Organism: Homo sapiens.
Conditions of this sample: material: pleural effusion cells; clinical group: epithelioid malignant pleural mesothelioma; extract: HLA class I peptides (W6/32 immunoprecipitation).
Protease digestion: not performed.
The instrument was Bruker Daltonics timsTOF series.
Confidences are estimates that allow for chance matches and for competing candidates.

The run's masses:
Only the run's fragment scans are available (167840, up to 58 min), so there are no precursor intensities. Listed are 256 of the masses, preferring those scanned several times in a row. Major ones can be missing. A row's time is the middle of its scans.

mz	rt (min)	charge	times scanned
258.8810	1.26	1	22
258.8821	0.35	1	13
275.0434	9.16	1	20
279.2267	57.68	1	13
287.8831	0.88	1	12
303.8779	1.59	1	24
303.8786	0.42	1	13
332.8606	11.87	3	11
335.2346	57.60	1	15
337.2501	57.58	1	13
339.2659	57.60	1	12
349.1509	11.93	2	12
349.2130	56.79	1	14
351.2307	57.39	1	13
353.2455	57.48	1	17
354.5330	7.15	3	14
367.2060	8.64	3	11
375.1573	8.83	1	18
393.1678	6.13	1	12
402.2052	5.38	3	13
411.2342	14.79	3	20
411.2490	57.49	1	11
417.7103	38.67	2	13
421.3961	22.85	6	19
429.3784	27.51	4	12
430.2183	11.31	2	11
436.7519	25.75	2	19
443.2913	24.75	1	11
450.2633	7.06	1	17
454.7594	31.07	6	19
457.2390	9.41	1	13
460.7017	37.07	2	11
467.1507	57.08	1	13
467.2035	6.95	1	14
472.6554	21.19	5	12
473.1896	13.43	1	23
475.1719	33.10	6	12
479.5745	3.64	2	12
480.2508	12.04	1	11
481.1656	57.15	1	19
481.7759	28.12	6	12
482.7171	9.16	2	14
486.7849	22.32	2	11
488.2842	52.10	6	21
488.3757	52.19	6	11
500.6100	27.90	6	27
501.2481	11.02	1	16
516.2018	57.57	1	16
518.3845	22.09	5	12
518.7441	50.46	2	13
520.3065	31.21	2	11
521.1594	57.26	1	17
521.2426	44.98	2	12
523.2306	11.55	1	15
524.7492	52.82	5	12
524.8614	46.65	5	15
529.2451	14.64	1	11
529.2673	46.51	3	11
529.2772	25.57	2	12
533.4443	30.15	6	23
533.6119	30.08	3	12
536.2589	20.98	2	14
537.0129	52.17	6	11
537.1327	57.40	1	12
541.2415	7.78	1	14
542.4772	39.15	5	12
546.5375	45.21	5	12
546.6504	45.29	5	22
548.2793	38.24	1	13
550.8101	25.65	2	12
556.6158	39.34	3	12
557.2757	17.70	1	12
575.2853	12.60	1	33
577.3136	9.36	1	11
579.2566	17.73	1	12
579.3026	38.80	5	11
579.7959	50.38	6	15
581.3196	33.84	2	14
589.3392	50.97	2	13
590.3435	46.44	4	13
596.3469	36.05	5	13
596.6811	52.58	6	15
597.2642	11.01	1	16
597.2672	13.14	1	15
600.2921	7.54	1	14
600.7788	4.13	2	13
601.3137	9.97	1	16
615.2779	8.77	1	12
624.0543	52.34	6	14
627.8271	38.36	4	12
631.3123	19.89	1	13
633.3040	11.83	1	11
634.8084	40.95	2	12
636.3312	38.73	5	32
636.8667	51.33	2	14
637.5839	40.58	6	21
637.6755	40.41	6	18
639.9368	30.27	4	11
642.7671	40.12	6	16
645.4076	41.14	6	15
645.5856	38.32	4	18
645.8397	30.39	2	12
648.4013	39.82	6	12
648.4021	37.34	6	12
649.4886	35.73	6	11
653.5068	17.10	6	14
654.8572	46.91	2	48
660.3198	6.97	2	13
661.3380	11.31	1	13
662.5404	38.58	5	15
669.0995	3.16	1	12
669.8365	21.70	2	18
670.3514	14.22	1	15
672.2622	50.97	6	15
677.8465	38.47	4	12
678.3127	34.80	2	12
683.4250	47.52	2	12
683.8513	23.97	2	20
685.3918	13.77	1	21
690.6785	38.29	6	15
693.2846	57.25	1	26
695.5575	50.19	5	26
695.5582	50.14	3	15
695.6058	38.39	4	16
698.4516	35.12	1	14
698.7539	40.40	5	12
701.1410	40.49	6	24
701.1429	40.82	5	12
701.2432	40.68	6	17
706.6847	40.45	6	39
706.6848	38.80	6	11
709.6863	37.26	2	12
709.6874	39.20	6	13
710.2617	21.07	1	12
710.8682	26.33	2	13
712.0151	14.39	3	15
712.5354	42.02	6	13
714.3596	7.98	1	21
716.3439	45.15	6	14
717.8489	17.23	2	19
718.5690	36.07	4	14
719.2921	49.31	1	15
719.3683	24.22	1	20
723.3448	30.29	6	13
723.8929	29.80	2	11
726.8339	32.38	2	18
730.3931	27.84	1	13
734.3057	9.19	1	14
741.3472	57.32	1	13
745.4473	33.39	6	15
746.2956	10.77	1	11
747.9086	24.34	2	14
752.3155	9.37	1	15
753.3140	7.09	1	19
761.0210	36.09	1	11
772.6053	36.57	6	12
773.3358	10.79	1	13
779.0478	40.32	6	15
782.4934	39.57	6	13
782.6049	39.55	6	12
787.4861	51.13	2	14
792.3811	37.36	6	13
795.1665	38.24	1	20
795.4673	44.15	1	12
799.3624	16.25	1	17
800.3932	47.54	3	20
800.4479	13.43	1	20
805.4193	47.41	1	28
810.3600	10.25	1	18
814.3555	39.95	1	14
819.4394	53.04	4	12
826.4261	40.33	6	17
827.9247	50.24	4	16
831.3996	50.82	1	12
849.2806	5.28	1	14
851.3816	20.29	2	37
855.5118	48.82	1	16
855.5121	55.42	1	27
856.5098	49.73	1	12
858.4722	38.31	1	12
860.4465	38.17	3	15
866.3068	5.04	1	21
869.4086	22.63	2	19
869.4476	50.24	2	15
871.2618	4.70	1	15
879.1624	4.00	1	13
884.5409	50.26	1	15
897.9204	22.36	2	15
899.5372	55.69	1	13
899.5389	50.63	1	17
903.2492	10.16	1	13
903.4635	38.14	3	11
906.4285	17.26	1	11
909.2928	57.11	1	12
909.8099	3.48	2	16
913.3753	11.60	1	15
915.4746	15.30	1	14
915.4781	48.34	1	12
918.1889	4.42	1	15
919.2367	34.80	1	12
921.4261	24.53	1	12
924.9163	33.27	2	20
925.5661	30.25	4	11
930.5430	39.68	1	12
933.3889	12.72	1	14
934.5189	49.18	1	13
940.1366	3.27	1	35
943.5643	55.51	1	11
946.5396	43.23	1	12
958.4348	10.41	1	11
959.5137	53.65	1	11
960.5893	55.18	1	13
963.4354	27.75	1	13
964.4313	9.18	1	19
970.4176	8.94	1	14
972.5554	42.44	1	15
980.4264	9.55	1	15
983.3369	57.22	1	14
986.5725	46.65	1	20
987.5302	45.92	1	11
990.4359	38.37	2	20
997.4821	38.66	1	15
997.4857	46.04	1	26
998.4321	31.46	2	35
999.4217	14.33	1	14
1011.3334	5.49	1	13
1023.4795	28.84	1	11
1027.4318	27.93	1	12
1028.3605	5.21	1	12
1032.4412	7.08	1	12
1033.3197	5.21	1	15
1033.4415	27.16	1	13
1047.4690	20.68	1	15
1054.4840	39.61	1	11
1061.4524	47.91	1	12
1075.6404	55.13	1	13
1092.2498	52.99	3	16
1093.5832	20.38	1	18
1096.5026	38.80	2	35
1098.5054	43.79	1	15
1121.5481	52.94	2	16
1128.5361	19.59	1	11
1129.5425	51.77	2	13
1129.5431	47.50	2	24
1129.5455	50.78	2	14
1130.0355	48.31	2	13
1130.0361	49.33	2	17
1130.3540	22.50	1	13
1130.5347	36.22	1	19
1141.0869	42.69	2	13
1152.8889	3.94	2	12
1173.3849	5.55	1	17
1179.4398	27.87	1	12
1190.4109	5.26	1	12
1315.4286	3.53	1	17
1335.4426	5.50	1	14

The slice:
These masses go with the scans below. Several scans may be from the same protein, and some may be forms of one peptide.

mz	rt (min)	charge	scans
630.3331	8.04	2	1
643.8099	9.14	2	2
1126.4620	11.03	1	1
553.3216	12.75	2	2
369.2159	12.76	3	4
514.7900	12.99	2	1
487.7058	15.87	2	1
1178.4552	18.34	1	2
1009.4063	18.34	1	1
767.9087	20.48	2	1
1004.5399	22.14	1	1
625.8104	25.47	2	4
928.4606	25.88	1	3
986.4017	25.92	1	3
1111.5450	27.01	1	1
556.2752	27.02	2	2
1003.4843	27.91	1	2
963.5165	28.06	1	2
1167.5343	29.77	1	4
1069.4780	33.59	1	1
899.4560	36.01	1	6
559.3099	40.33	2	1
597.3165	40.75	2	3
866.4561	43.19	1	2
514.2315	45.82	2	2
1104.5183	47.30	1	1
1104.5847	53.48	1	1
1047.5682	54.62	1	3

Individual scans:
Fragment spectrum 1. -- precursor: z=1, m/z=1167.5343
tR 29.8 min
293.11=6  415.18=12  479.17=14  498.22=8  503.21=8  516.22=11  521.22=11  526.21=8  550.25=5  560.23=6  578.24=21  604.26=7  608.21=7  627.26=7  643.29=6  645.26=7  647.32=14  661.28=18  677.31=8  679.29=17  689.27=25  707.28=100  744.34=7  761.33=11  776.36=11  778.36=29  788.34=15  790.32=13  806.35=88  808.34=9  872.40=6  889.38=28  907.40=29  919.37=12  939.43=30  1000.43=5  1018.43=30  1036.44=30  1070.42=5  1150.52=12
Peak identities: 647.32 (y6), 776.36 (y7), 939.43 (y8), 521.22 (b4), 578.24 (b5), 707.28 (b6), 806.35 (b7), 907.40 (b8), 1036.44 (b9), 560.23 (b5-18), 689.27 (b6-18), 788.34 (b7-18), 889.38 (b8-18), 1018.43 (b9-18), 550.25 (a5), 679.29 (a6), 778.36 (a7), 1150.52 (prec-17), 293.11 (int YE), 415.18 (int EGEV), 479.17 (int YEGE)
Best match: EVYEGEVTEL
Confidence: 99%
From: RuvB-like 1 (RUVBL1, Q9Y265)

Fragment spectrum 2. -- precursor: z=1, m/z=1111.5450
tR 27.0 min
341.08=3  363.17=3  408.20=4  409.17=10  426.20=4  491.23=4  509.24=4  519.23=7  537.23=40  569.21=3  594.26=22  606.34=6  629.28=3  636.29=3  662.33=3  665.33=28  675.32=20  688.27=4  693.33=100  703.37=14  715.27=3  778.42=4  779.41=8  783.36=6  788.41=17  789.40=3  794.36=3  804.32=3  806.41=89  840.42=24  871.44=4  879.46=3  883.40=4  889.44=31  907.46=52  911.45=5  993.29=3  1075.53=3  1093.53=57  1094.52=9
Peak identities: 703.37 (y6), 840.42 (y7), 911.45 (y8), 409.17 (b4), 537.23 (b5), 594.26 (b6), 693.33 (b7), 806.41 (b8), 907.46 (b9), 519.23 (b5-18), 675.32 (b7-18), 788.41 (b8-18), 789.40 (b8-17), 889.44 (b9-18), 509.24 (a5), 665.33 (a7), 778.42 (a8), 879.46 (a9), 1093.53 (prec-18), 1094.52 (prec-17), 408.20 (int AAHQ)
Best match: EAAHQGVITW
Confidence: 99%
From: Receptor-type tyrosine-protein phosphatase C (PTPRC, P08575)

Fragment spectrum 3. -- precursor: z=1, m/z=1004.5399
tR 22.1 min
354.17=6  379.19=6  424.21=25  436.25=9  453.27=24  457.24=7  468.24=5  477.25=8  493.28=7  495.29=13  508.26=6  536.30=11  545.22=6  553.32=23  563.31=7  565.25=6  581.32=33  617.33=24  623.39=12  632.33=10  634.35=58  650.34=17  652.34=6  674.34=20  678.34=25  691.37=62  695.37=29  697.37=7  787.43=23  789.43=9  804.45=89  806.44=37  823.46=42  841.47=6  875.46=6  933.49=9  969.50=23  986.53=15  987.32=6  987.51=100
Peak identities: 424.21 (y3), 634.35 (y5), 691.37 (y6), 804.45 (y7), 933.49 (y8), 468.24 (b5), 581.32 (b6), 695.37 (b7), 823.46 (b8), 674.34 (y6-17), 787.43 (y7-17), 563.31 (b6-18), 678.34 (b7-17), 806.44 (b8-17), 553.32 (a6), 986.53 (prec-18), 987.51 (prec-17), 453.27 (int PLNK)
Best match: AELGPLNKY
Confidence: 99%
From: Tyrosine-protein kinase SYK (SYK, P43405)

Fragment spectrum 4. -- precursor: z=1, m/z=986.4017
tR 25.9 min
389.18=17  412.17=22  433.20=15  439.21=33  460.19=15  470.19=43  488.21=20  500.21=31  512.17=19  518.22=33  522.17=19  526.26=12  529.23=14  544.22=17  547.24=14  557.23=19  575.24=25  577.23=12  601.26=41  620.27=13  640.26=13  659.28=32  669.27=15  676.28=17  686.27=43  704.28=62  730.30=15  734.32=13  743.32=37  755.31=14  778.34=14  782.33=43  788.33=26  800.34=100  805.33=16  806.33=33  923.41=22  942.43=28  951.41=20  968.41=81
Peak identities: 412.17 (y3), 743.32 (y6), 800.34 (y7), 488.21 (b5), 575.24 (b6), 704.28 (b7), 805.33 (b8), 782.33 (y7-18), 470.19 (b5-18), 557.23 (b6-18), 686.27 (b7-18), 547.24 (a6), 968.41 (prec-18), 389.18 (int GPFS)
Best match: GEGPFSETY
Confidence: 99%
From: Fibronectin type III domain-containing protein 3B (FNDC3B, Q53EP0)

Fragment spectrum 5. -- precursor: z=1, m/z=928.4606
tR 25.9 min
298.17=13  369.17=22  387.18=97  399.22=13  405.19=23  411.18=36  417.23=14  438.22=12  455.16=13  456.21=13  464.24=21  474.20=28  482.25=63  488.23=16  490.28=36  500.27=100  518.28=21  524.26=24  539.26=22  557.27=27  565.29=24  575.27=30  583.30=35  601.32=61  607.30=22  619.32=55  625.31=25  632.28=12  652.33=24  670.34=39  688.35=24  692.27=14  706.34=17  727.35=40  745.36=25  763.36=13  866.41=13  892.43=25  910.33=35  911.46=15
Peak identities: 411.18 (y4), 524.26 (y5), 625.31 (y6), 405.19 (b4), 518.28 (b5), 619.32 (b6), 706.34 (b7), 763.36 (b8), 607.30 (y6-18), 387.18 (b4-18), 500.27 (b5-18), 601.32 (b6-18), 688.35 (b7-18), 745.36 (b8-18), 490.28 (a5), 417.23 (int TTTI)
Best match: TTTTITSGF
Confidence: 99%
From: Nucleoporin-62 C-terminal-like protein (NUP62CL, Q9H1M0)

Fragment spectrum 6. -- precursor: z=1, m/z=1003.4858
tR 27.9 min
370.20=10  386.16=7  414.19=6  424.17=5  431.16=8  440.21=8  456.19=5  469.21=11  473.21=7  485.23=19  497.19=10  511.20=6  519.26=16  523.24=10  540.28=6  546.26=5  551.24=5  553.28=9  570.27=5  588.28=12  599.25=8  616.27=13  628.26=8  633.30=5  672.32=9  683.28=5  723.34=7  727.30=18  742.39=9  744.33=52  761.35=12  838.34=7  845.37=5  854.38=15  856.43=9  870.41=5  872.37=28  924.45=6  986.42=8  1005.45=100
Peak identities: 519.26 (y4), 386.16 (b4), 485.23 (b5), 616.27 (b6), 744.33 (b7), 872.37 (b8), 370.20 (y3-18), 599.25 (b6-17), 727.30 (b7-17), 854.38 (b8-18), 588.28 (a6), 986.42 (prec-17), 414.19 (int EANV), 473.21 (int NVMQ)
Best match: AEANVMQQL
Confidence: 99%
From: Tyrosine-protein kinase SYK (SYK, P43405)

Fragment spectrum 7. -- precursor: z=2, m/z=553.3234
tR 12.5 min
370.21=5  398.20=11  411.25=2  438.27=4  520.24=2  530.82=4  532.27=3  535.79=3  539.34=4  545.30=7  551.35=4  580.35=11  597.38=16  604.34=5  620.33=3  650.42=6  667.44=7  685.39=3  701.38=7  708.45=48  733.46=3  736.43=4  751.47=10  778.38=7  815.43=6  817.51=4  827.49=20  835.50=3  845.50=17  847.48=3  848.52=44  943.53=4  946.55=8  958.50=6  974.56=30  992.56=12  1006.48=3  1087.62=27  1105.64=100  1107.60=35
Peak identities: 398.20 (y3), 736.43 (y6), 835.50 (y7), 370.21 (b3), 580.35 (b5), 708.45 (b6), 845.50 (b7), 974.56 (b8), 817.51 (y7-18), 827.49 (b7-18), 946.55 (a8), 1105.64 (prec)
Best match: NRVPLKHEL
Confidence: 99%
From: Receptor-type tyrosine-protein phosphatase C (PTPRC, P08575)
Probable co-eluting peptide: EEPTVIKKY (2+), giving 438.27 (y3), 551.35 (y4), 650.42 (y5), 751.47 (y6), 848.52 (y7)

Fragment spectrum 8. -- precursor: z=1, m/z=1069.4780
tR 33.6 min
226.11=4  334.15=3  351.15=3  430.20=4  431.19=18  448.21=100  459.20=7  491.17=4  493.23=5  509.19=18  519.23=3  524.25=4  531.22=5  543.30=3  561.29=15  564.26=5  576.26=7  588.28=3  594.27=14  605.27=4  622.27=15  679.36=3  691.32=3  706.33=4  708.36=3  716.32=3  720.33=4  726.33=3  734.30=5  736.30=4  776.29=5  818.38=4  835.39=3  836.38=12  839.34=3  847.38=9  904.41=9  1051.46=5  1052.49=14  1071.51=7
Peak identities: 351.15 (y3), 448.21 (y4), 561.29 (y5), 509.19 (b4), 622.27 (b5), 847.38 (b7), 904.41 (b8), 430.20 (y4-18), 431.19 (y4-17), 491.17 (b4-18), 594.27 (a5), 1051.46 (prec-18), 226.11 (int PQ), 459.20 (int ESEL)
Best match: YESELPQGF
Confidence: 99%
From: C3a anaphylatoxin chemotactic receptor (C3AR1, Q16581)

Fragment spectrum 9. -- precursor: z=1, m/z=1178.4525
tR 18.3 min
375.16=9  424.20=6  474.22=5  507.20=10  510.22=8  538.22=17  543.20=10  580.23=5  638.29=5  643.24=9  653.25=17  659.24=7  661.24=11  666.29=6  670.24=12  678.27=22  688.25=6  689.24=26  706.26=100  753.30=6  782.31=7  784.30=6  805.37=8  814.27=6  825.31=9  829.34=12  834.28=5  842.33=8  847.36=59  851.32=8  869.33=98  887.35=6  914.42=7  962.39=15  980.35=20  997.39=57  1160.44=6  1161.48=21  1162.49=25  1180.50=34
Peak identities: 847.36 (y6), 962.39 (y7), 543.20 (b5), 706.26 (b6), 869.33 (b7), 997.39 (b8), 688.25 (b6-18), 689.24 (b6-17), 851.32 (b7-18), 980.35 (b8-17), 678.27 (a6), 1160.44 (prec-18), 375.16 (int PNY), 538.22 (int PNYY), 666.29 (int PNYYQ)
Best match: SEDPNYYQY
Confidence: 99%
From: General transcription factor II-I repeat domain-containing protein 2A (GTF2IRD2, Q86UP8) (or a close relative)

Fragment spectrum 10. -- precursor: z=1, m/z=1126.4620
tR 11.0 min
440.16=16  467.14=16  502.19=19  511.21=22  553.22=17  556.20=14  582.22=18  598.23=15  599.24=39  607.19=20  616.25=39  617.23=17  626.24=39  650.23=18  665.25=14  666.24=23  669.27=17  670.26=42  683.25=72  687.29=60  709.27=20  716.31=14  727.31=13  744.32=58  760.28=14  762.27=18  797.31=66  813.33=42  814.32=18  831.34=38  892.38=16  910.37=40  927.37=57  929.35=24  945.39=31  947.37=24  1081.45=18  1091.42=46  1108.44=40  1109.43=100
Peak identities: 511.21 (y5), 626.24 (y6), 683.25 (y7), 797.31 (y8), 910.37 (y9), 616.25 (b6), 687.29 (b7), 744.32 (b8), 831.34 (b9), 945.39 (b10), 665.25 (y7-18), 666.24 (y7-17), 892.38 (y9-18), 598.23 (b6-18), 599.24 (b6-17), 669.27 (b7-18), 670.26 (b7-17), 813.33 (b9-18), 814.32 (b9-17), 927.37 (b10-18), 716.31 (a8), 1108.44 (prec-18), 1109.43 (prec-17)
Best match: SEINGDAGSNY
Confidence: 99%
From: Receptor-type tyrosine-protein phosphatase C (PTPRC, P08575)

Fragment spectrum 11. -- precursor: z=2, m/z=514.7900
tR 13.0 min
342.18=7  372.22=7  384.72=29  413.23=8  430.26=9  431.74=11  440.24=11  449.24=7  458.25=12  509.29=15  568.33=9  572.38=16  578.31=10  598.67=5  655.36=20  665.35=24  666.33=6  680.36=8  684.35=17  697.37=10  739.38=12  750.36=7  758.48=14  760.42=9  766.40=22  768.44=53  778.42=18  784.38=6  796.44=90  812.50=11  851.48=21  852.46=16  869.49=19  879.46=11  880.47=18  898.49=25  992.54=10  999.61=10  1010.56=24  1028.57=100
Peak identities: 509.29 (b4), 342.18 (b6^2), 796.44 (b7), 449.24 (b8^2), 578.31 (b5-18), 665.35 (b6-18), 666.33 (b6-17), 778.42 (b7-18), 879.46 (b8-18), 880.47 (b8-17), 440.24 (b8-18^2), 768.44 (a7), 1028.57 (prec)
Best match: HRSKSSLTL
Confidence: 99%
From: Fibronectin type III domain-containing protein 3B (FNDC3B, Q53EP0)

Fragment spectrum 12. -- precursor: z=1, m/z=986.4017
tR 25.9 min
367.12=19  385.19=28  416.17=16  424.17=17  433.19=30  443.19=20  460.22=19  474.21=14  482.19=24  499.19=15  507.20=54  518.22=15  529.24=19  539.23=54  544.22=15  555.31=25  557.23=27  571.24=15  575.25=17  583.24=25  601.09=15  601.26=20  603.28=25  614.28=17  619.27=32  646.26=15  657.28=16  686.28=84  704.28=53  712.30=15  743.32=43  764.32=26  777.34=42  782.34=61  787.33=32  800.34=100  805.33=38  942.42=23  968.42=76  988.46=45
Same precursor as scan 4 and at about the same time. Shared peaks include that scan's b6, b7, b8, y6 and y7.
Peak identities: 499.19 (y4), 646.26 (y5), 743.32 (y6), 800.34 (y7), 575.25 (b6), 704.28 (b7), 805.33 (b8), 782.34 (y7-18), 557.23 (b6-18), 686.28 (b7-18), 787.33 (b8-18), 777.34 (a8), 968.42 (prec-18)
Best match: GEGPFSETY
Confidence: 99%
From: Fibronectin type III domain-containing protein 3B (FNDC3B, Q53EP0)

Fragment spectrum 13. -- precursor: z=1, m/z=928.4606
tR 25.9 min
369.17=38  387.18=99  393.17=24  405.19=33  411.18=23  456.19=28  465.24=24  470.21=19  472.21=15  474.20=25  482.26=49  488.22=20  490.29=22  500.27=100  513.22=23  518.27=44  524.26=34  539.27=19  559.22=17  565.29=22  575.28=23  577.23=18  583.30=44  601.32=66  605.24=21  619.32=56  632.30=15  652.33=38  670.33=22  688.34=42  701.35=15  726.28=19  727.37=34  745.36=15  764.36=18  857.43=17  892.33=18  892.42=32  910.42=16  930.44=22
Same precursor as scan 5 and at about the same time. Shared peaks include that scan's b4, b5, b6, y4 and y5.
Peak identities: 411.18 (y4), 524.26 (y5), 405.19 (b4), 518.27 (b5), 619.32 (b6), 393.17 (y4-18), 387.18 (b4-18), 500.27 (b5-18), 688.34 (b7-18), 745.36 (b8-18), 490.29 (a5)
Best match: TTTTITSGF
Confidence: 90%
From: Nucleoporin-62 C-terminal-like protein (NUP62CL, Q9H1M0)

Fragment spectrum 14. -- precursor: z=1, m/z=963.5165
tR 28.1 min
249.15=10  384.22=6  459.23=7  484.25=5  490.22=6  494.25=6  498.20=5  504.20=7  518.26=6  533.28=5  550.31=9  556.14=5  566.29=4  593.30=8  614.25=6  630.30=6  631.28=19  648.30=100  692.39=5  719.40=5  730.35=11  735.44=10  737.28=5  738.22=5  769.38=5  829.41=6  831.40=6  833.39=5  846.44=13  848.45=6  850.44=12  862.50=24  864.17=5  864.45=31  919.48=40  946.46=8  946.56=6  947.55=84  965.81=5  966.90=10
Peak identities: 862.50 (y8), 533.28 (b5), 648.30 (b6), 846.44 (b8), 459.23 (b4-17), 630.30 (b6-18), 631.28 (b6-17), 730.35 (b7-17), 829.41 (b8-17), 946.46 (prec-17)
Best match: TRAFGDVVV
Confidence: 90%
From: Receptor-type tyrosine-protein phosphatase C (PTPRC, P08575)

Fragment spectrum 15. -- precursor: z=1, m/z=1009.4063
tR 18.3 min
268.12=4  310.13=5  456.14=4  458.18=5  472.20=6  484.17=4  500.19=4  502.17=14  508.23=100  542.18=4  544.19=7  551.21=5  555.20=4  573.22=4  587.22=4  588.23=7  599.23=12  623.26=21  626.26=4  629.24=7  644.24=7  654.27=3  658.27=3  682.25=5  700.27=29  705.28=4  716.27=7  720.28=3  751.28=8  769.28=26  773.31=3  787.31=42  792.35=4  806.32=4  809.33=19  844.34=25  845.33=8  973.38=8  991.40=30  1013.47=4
Peak identities: 310.13 (y3), 508.23 (y5), 623.26 (y6), 809.33 (y8), 502.17 (b5), 599.23 (b6), 700.27 (b7), 787.31 (b8), 844.34 (b9), 720.28 (y7-18), 484.17 (b5-18), 682.25 (b7-18), 769.28 (b8-18), 991.40 (prec-18), 845.33 (b9 M+1)
Best match: AEADDPTSGF
Confidence: 99%
From: Potassium voltage-gated channel subfamily A member 3 (KCNA3, P22001)

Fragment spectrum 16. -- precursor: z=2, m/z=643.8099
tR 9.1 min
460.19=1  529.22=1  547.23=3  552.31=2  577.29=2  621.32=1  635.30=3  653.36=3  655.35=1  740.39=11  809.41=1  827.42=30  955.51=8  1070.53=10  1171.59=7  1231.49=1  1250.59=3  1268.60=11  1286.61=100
Peak identities: 552.31 (y4), 653.36 (y5), 740.39 (y6), 827.42 (y7), 955.51 (y8), 1070.53 (y9), 1171.59 (y10), 460.19 (b4), 547.23 (b5), 809.41 (y7-18), 577.29 (y10-18^2), 529.22 (b5-18), 1286.61 (prec)
Best match: DTDKSSTYTLR
Confidence: 99%
From: Receptor-type tyrosine-protein phosphatase C (PTPRC, P08575)

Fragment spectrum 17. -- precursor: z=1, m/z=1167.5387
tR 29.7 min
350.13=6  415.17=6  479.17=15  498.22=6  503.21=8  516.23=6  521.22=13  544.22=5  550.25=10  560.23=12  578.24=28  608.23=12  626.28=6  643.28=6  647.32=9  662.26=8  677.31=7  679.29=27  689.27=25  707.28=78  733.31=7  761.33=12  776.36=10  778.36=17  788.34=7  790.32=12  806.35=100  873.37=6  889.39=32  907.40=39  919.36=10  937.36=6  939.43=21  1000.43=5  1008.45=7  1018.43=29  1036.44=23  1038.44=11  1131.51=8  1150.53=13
The same precursor as scan 1 and at about the same time. Recurring here: scan 1's b5, b6, b7, b8, b9, y6, y7 and y8.
Peak identities: 647.32 (y6), 776.36 (y7), 939.43 (y8), 521.22 (b4), 578.24 (b5), 707.28 (b6), 806.35 (b7), 907.40 (b8), 1036.44 (b9), 560.23 (b5-18), 689.27 (b6-18), 788.34 (b7-18), 889.39 (b8-18), 1018.43 (b9-18), 550.25 (a5), 679.29 (a6), 778.36 (a7), 1008.45 (a9), 350.13 (int YEG), 479.17 (int YEGE)
Best match: EVYEGEVTEL
Confidence: 99%
From: RuvB-like 1 (RUVBL1, Q9Y265)

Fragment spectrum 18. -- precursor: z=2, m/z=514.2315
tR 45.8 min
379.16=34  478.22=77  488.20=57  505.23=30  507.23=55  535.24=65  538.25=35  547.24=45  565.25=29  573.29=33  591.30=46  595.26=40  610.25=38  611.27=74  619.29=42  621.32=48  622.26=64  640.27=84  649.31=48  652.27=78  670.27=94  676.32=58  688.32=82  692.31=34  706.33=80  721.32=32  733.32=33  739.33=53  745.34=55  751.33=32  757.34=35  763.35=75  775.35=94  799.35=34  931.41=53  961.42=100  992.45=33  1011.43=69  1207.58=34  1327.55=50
Peak identities: nothing assigned
Best match: unassigned

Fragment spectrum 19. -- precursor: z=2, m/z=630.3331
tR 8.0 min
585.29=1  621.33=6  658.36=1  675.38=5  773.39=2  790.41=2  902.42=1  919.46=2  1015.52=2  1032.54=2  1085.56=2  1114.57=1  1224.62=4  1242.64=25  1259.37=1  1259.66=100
Peak identities: 675.38 (y6), 790.41 (y7), 919.46 (y8), 1032.54 (y9), 585.29 (b5), 1085.56 (b10), 658.36 (y6-17), 902.42 (y8-17), 1015.52 (y9-17), 1114.57 (y10-17), 621.33 (prec-18^2), 1259.66 (prec)
Best match: QVIEDSTGVRR
Confidence: 99%
From: Fibronectin type III domain-containing protein 3B (FNDC3B, Q53EP0)

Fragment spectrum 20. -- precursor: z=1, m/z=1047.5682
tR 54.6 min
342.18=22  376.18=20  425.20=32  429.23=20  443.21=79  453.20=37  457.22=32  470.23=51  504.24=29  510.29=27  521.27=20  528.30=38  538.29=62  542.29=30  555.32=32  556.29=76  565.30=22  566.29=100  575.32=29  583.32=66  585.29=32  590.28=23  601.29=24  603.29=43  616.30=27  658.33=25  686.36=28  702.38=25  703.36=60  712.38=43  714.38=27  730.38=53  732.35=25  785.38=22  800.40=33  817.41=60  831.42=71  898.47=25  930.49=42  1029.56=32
Peak identities: 443.21 (b4), 556.29 (b5), 703.36 (b6), 831.42 (b7), 930.49 (b8), 702.38 (y6-18), 425.20 (b4-18), 538.29 (b5-18), 528.30 (a5), 1029.56 (prec-18), 376.18 (int DIF), 504.24 (int DIFQ)
Best match: EVVDIFQVV
Confidence: 95%
From: Receptor-type tyrosine-protein phosphatase C (PTPRC, P08575)

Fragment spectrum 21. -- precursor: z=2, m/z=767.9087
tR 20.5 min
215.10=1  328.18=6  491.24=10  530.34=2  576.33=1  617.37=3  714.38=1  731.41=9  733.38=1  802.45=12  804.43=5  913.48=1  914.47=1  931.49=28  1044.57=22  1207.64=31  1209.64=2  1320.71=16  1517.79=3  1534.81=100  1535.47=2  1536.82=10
Peak identities: 530.34 (y5), 617.37 (y6), 731.41 (y7), 802.45 (y8), 931.49 (y9), 1044.57 (y10), 1207.64 (y11), 1320.71 (y12), 215.10 (b2), 328.18 (b3), 491.24 (b4), 733.38 (b6), 714.38 (y7-17), 913.48 (y9-18), 914.47 (y9-17), 1534.81 (prec)
Best match: DVIYIEANSGAVKR
Confidence: 99%
From: RuvB-like 1 (RUVBL1, Q9Y265)

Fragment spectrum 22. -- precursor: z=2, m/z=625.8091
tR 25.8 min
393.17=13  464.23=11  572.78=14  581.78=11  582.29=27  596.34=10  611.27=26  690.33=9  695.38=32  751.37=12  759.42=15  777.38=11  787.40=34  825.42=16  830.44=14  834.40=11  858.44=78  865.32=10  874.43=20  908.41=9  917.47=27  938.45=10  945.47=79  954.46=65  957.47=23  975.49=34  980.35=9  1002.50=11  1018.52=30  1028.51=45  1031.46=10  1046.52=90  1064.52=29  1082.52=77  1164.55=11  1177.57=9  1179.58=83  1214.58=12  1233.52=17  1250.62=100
Peak identities: 393.17 (y3), 825.42 (y6), 954.46 (y7), 1082.52 (y8), 1179.58 (y9), 582.29 (b5), 695.38 (b6), 858.44 (b7), 945.47 (b8), 1046.52 (b9), 1064.52 (y8-18), 581.78 (y9-17^2), 464.23 (b8-18^2), 1028.51 (b9-18), 830.44 (a7), 917.47 (a8), 1018.52 (a9), 1250.62 (prec), 787.40 (int PQERLY)
Best match: APQERLYSTW
Confidence: 99%
From: Beta-centractin (ACTR1B, P42025) (or a close relative)

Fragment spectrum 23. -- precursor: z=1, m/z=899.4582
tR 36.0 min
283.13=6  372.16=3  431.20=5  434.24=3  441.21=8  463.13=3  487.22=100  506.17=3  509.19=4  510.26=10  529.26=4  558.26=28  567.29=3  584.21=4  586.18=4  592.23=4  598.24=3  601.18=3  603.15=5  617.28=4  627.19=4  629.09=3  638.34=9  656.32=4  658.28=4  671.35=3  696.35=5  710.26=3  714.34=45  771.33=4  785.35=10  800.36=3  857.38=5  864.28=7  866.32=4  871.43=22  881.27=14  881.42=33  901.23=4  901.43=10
Peak identities: 487.22 (y5), 558.26 (y6), 671.35 (y7), 567.29 (b6), 638.34 (b7), 372.16 (y4-18)
Best match: EVLAPGAGW
Confidence: 99%
From: T-box transcription factor TBX21 (TBX21, Q9UL17)

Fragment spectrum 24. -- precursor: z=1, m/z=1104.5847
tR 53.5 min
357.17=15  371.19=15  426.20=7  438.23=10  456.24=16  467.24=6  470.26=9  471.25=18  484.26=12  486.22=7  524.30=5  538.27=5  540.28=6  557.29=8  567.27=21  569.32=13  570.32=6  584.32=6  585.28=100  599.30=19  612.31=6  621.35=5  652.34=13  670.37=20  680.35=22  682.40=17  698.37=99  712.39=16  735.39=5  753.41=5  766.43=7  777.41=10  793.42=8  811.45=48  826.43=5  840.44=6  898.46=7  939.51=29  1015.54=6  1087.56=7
Peak identities: 777.41 (y6), 456.24 (b4), 585.28 (b5), 698.37 (b6), 811.45 (b7), 939.51 (b8), 438.23 (b4-18), 567.27 (b5-18), 680.35 (b6-18), 557.29 (a5), 670.37 (a6), 1087.56 (prec-17), 357.17 (int VQE), 371.19 (int QEI), 470.26 (int VQEI)
Best match: EVVQEILQF
Confidence: 99%
From: Periplakin (PPL, O60437)

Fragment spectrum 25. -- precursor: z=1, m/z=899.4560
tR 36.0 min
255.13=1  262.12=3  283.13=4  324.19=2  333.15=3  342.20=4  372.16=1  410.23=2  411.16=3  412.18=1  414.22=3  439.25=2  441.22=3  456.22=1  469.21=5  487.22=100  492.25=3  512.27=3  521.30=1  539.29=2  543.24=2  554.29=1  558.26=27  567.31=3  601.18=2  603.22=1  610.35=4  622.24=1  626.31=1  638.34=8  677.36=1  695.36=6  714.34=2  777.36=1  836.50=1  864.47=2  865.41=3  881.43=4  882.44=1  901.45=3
Same precursor as scan 23 and at about the same time. Shared peaks include scan 23's b6, b7, y5 and y6.
Peak identities: 262.12 (y2), 333.15 (y3), 487.22 (y5), 558.26 (y6), 342.20 (b3), 567.31 (b6), 638.34 (b7), 695.36 (b8), 372.16 (y4-18), 677.36 (b8-18), 610.35 (a7), 881.43 (prec-18), 882.44 (prec-17), 283.13 (int PGAG)
Best match: EVLAPGAGW
Confidence: 99%
From: T-box transcription factor TBX21 (TBX21, Q9UL17)

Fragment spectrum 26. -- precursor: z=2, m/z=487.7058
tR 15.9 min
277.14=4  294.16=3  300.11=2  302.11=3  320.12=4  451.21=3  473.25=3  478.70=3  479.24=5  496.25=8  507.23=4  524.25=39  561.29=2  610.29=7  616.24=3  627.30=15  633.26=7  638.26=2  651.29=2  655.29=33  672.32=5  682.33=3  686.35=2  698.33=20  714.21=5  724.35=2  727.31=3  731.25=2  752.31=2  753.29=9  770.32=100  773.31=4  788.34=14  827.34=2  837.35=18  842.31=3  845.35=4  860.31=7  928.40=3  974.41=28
Peak identities: 320.12 (y2), 837.35 (y6), 294.16 (b2), 524.25 (b4), 655.29 (b5), 770.32 (b6), 302.11 (y2-18), 277.14 (b2-17), 507.23 (b4-17), 638.26 (b5-17), 752.31 (b6-18), 753.29 (b6-17), 496.25 (a4), 627.30 (a5), 478.70 (prec-18^2), 974.41 (prec)
Best match: HRTEMDW
Confidence: 90%

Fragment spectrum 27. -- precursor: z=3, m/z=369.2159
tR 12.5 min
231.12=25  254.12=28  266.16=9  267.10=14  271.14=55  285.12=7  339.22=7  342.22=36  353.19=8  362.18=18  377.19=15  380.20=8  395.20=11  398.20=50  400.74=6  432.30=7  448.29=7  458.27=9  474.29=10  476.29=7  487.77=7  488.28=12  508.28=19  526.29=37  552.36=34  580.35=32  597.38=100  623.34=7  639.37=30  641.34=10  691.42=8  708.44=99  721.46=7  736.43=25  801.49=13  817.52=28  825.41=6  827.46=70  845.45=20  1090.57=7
Same neutral mass as scan 7, in a different charge state and at about the same time. Shared peaks include scan 7's b5, b6, y3 and y6.
Peak identities: 398.20 (y3), 526.29 (y4), 639.37 (y5), 736.43 (y6), 271.14 (b2), 580.35 (b5), 708.44 (b6), 487.77 (b8^2), 508.28 (y4-18), 254.12 (b2-17), 353.19 (b3-17), 691.42 (b6-17), 342.22 (a3), 552.36 (a5), 266.16 (int KH), 267.10 (int HE), 377.19 (int KHE-18), 395.20 (int KHE), 476.29 (int PLKH)
Best match: NRVPLKHEL
Confidence: 99%
From: Receptor-type tyrosine-protein phosphatase C (PTPRC, P08575)

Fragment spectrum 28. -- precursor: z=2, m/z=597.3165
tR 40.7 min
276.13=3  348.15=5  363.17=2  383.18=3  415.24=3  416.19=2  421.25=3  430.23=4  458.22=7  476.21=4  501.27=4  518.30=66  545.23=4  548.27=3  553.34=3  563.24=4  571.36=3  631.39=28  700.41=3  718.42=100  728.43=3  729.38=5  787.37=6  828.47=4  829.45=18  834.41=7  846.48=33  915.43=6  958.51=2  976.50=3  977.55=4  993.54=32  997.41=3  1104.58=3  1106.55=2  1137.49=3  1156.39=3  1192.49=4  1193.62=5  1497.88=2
Peak identities: 421.25 (y3), 518.30 (y4), 631.39 (y5), 718.42 (y6), 846.48 (y7), 993.54 (y8), 348.15 (b3), 476.21 (b4), 563.24 (b5), 700.41 (y6-18), 828.47 (y7-18), 829.45 (y7-17), 976.50 (y8-17), 1104.58 (y9-18), 545.23 (b5-18), 1193.62 (prec), 276.13 (int FQ), 363.17 (int FQS)
Best match: AEFQSIPRVF
Confidence: 99%
From: Receptor-type tyrosine-protein phosphatase C (PTPRC, P08575)

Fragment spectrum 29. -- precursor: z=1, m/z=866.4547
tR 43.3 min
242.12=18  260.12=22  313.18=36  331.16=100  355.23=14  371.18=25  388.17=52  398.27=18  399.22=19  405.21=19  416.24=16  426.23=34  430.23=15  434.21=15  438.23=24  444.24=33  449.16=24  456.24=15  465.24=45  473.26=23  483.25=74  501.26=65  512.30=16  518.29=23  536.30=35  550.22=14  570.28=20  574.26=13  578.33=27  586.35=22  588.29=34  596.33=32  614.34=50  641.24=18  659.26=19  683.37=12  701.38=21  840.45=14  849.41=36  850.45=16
Peak identities: 536.30 (y5), 260.12 (b3), 331.16 (b4), 444.24 (b5), 501.26 (b6), 614.34 (b7), 701.38 (b8), 405.21 (y4-18), 518.29 (y5-18), 426.23 (b5-18), 483.25 (b6-18), 596.33 (b7-18), 683.37 (b8-18), 416.24 (a5), 473.26 (a6), 586.35 (a7), 313.18 (int AAIG), 355.23 (int AIGL)
Best match: STAAIGLSF
Confidence: 99%
From: Nucleoporin-62 C-terminal-like protein (NUP62CL, Q9H1M0)

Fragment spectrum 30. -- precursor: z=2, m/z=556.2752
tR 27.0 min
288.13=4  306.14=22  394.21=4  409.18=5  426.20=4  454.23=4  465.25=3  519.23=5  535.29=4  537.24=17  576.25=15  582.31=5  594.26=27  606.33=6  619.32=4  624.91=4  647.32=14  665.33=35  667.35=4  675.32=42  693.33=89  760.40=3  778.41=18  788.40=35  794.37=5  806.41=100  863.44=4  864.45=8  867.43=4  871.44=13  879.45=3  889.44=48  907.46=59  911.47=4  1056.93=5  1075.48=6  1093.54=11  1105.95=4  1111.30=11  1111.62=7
Same neutral mass as scan 2, at another charge and at about the same time. The peaks in common include scan 2's b4, b5, b6, b7, b8 and b9.
Peak identities: 306.14 (y2), 911.47 (y8), 409.18 (b4), 537.24 (b5), 594.26 (b6), 693.33 (b7), 806.41 (b8), 907.46 (b9), 454.23 (b9^2), 288.13 (y2-18), 519.23 (b5-18), 576.25 (b6-18), 675.32 (b7-18), 788.40 (b8-18), 889.44 (b9-18), 665.33 (a7), 778.41 (a8), 879.45 (a9)
Best match: EAAHQGVITW
Confidence: 99%
From: Receptor-type tyrosine-protein phosphatase C (PTPRC, P08575)

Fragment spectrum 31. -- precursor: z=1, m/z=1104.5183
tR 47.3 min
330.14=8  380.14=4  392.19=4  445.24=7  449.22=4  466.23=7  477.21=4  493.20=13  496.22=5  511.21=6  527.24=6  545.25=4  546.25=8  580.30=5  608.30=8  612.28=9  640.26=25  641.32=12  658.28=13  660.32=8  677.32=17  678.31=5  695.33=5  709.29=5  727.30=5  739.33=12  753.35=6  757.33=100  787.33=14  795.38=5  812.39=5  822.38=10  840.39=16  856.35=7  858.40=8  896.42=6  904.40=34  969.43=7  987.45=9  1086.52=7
Peak identities: 757.33 (y6), 904.40 (y7), 445.24 (b4), 608.30 (b5), 695.33 (b6), 858.40 (b7), 987.45 (b8), 739.33 (y6-18), 677.32 (b6-18), 840.39 (b7-18), 969.43 (b8-18), 1086.52 (prec-18), 380.14 (int SYE), 511.21 (int PYSY), 640.26 (int PYSYE)
Best match: LSFPYSYEV
Confidence: 99%
From: Fibronectin type III domain-containing protein 3B (FNDC3B, Q53EP0)

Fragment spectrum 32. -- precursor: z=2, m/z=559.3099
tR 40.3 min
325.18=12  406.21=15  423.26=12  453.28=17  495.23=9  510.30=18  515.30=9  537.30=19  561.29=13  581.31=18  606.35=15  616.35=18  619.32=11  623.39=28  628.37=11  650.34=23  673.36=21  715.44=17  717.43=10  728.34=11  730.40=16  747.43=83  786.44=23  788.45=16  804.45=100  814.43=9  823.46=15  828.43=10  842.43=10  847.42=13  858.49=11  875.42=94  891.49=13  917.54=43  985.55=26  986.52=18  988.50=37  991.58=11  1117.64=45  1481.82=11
Compared with scan 3, the neutral mass is about 113.07 Da heavier. Recurring here: that scan's b8. Shifted by that mass: that scan's y3 to 537.30 (y4 here), y5 to 747.43 (y6 here), y6 to 804.45 (y7 here), y7 to 917.54 (y8 here).
Peak identities: 423.26 (y3), 537.30 (y4), 747.43 (y6), 804.45 (y7), 917.54 (y8), 823.46 (b8), 986.52 (b9), 730.40 (y6-17), 325.18 (int PLN), 453.28 (int PLNK), 616.35 (int PLNKY)
Best match: AELGPLNKYL
Confidence: 99%
From: Tyrosine-protein kinase SYK (SYK, P43405)

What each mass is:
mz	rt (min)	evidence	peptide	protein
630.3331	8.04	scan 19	QVIEDSTGVRR	FNDC3B
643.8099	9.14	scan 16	DTDKSSTYTLR	PTPRC
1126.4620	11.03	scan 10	SEINGDAGSNY	PTPRC
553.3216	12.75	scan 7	NRVPLKHEL	PTPRC
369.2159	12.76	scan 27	NRVPLKHEL	PTPRC
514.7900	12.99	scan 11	HRSKSSLTL	FNDC3B
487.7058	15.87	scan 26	HRTEMDW	-
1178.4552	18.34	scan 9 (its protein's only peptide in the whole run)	SEDPNYYQY	GTF2IRD2 (or a close relative) (rests on one peptide)
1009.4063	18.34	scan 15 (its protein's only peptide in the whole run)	AEADDPTSGF	KCNA3 (rests on one peptide)
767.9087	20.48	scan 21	DVIYIEANSGAVKR	RUVBL1
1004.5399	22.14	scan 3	AELGPLNKY	SYK
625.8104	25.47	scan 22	APQERLYSTW	ACTR1B (or a close relative)
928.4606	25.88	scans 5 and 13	TTTTITSGF	NUP62CL
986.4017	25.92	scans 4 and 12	GEGPFSETY	FNDC3B
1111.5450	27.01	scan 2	EAAHQGVITW	PTPRC
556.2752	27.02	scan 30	EAAHQGVITW	PTPRC
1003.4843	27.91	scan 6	AEANVMQQL	SYK
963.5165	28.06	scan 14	TRAFGDVVV	PTPRC
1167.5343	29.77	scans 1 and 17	EVYEGEVTEL	RUVBL1
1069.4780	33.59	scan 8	YESELPQGF	C3AR1
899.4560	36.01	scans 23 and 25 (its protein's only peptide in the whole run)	EVLAPGAGW	TBX21 (rests on one peptide)
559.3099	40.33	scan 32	AELGPLNKYL	SYK
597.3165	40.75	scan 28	AEFQSIPRVF	PTPRC
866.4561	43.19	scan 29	STAAIGLSF	NUP62CL
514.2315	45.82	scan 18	unknown	-
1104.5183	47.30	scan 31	LSFPYSYEV	FNDC3B
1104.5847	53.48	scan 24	EVVQEILQF	PPL
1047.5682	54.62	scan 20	EVVDIFQVV	PTPRC

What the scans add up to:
- Scans 1, 17 and 21: 2 peptides of RuvB-like 1 (RUVBL1, Q9Y265). These scans cover residues 129-138 and 189-202 of its 456 residues.
- Scans 2, 7, 10, 14, 16, 20, 27, 28 and 30: 7 peptides of Receptor-type tyrosine-protein phosphatase C (PTPRC, P08575). These scans cover residues 403-412, 655-664, 697-707, 773-781, 983-991, 1092-1102 and 1193-1201 of its 1306 residues.
- Scans 3, 6 and 32: 3 peptides of Tyrosine-protein kinase SYK (SYK, P43405). These scans cover residues 419-427 and 451-460 of its 635 residues.
- Scans 4, 11, 12, 19 and 31: 4 peptides of Fibronectin type III domain-containing protein 3B (FNDC3B, Q53EP0). These scans cover residues 88-98, 310-318, 389-397 and 1037-1045 of its 1204 residues.
- Scans 5, 13 and 29: 2 peptides of Nucleoporin-62 C-terminal-like protein (NUP62CL, Q9H1M0). These scans cover residues 12-20 and 34-42 of its 184 residues.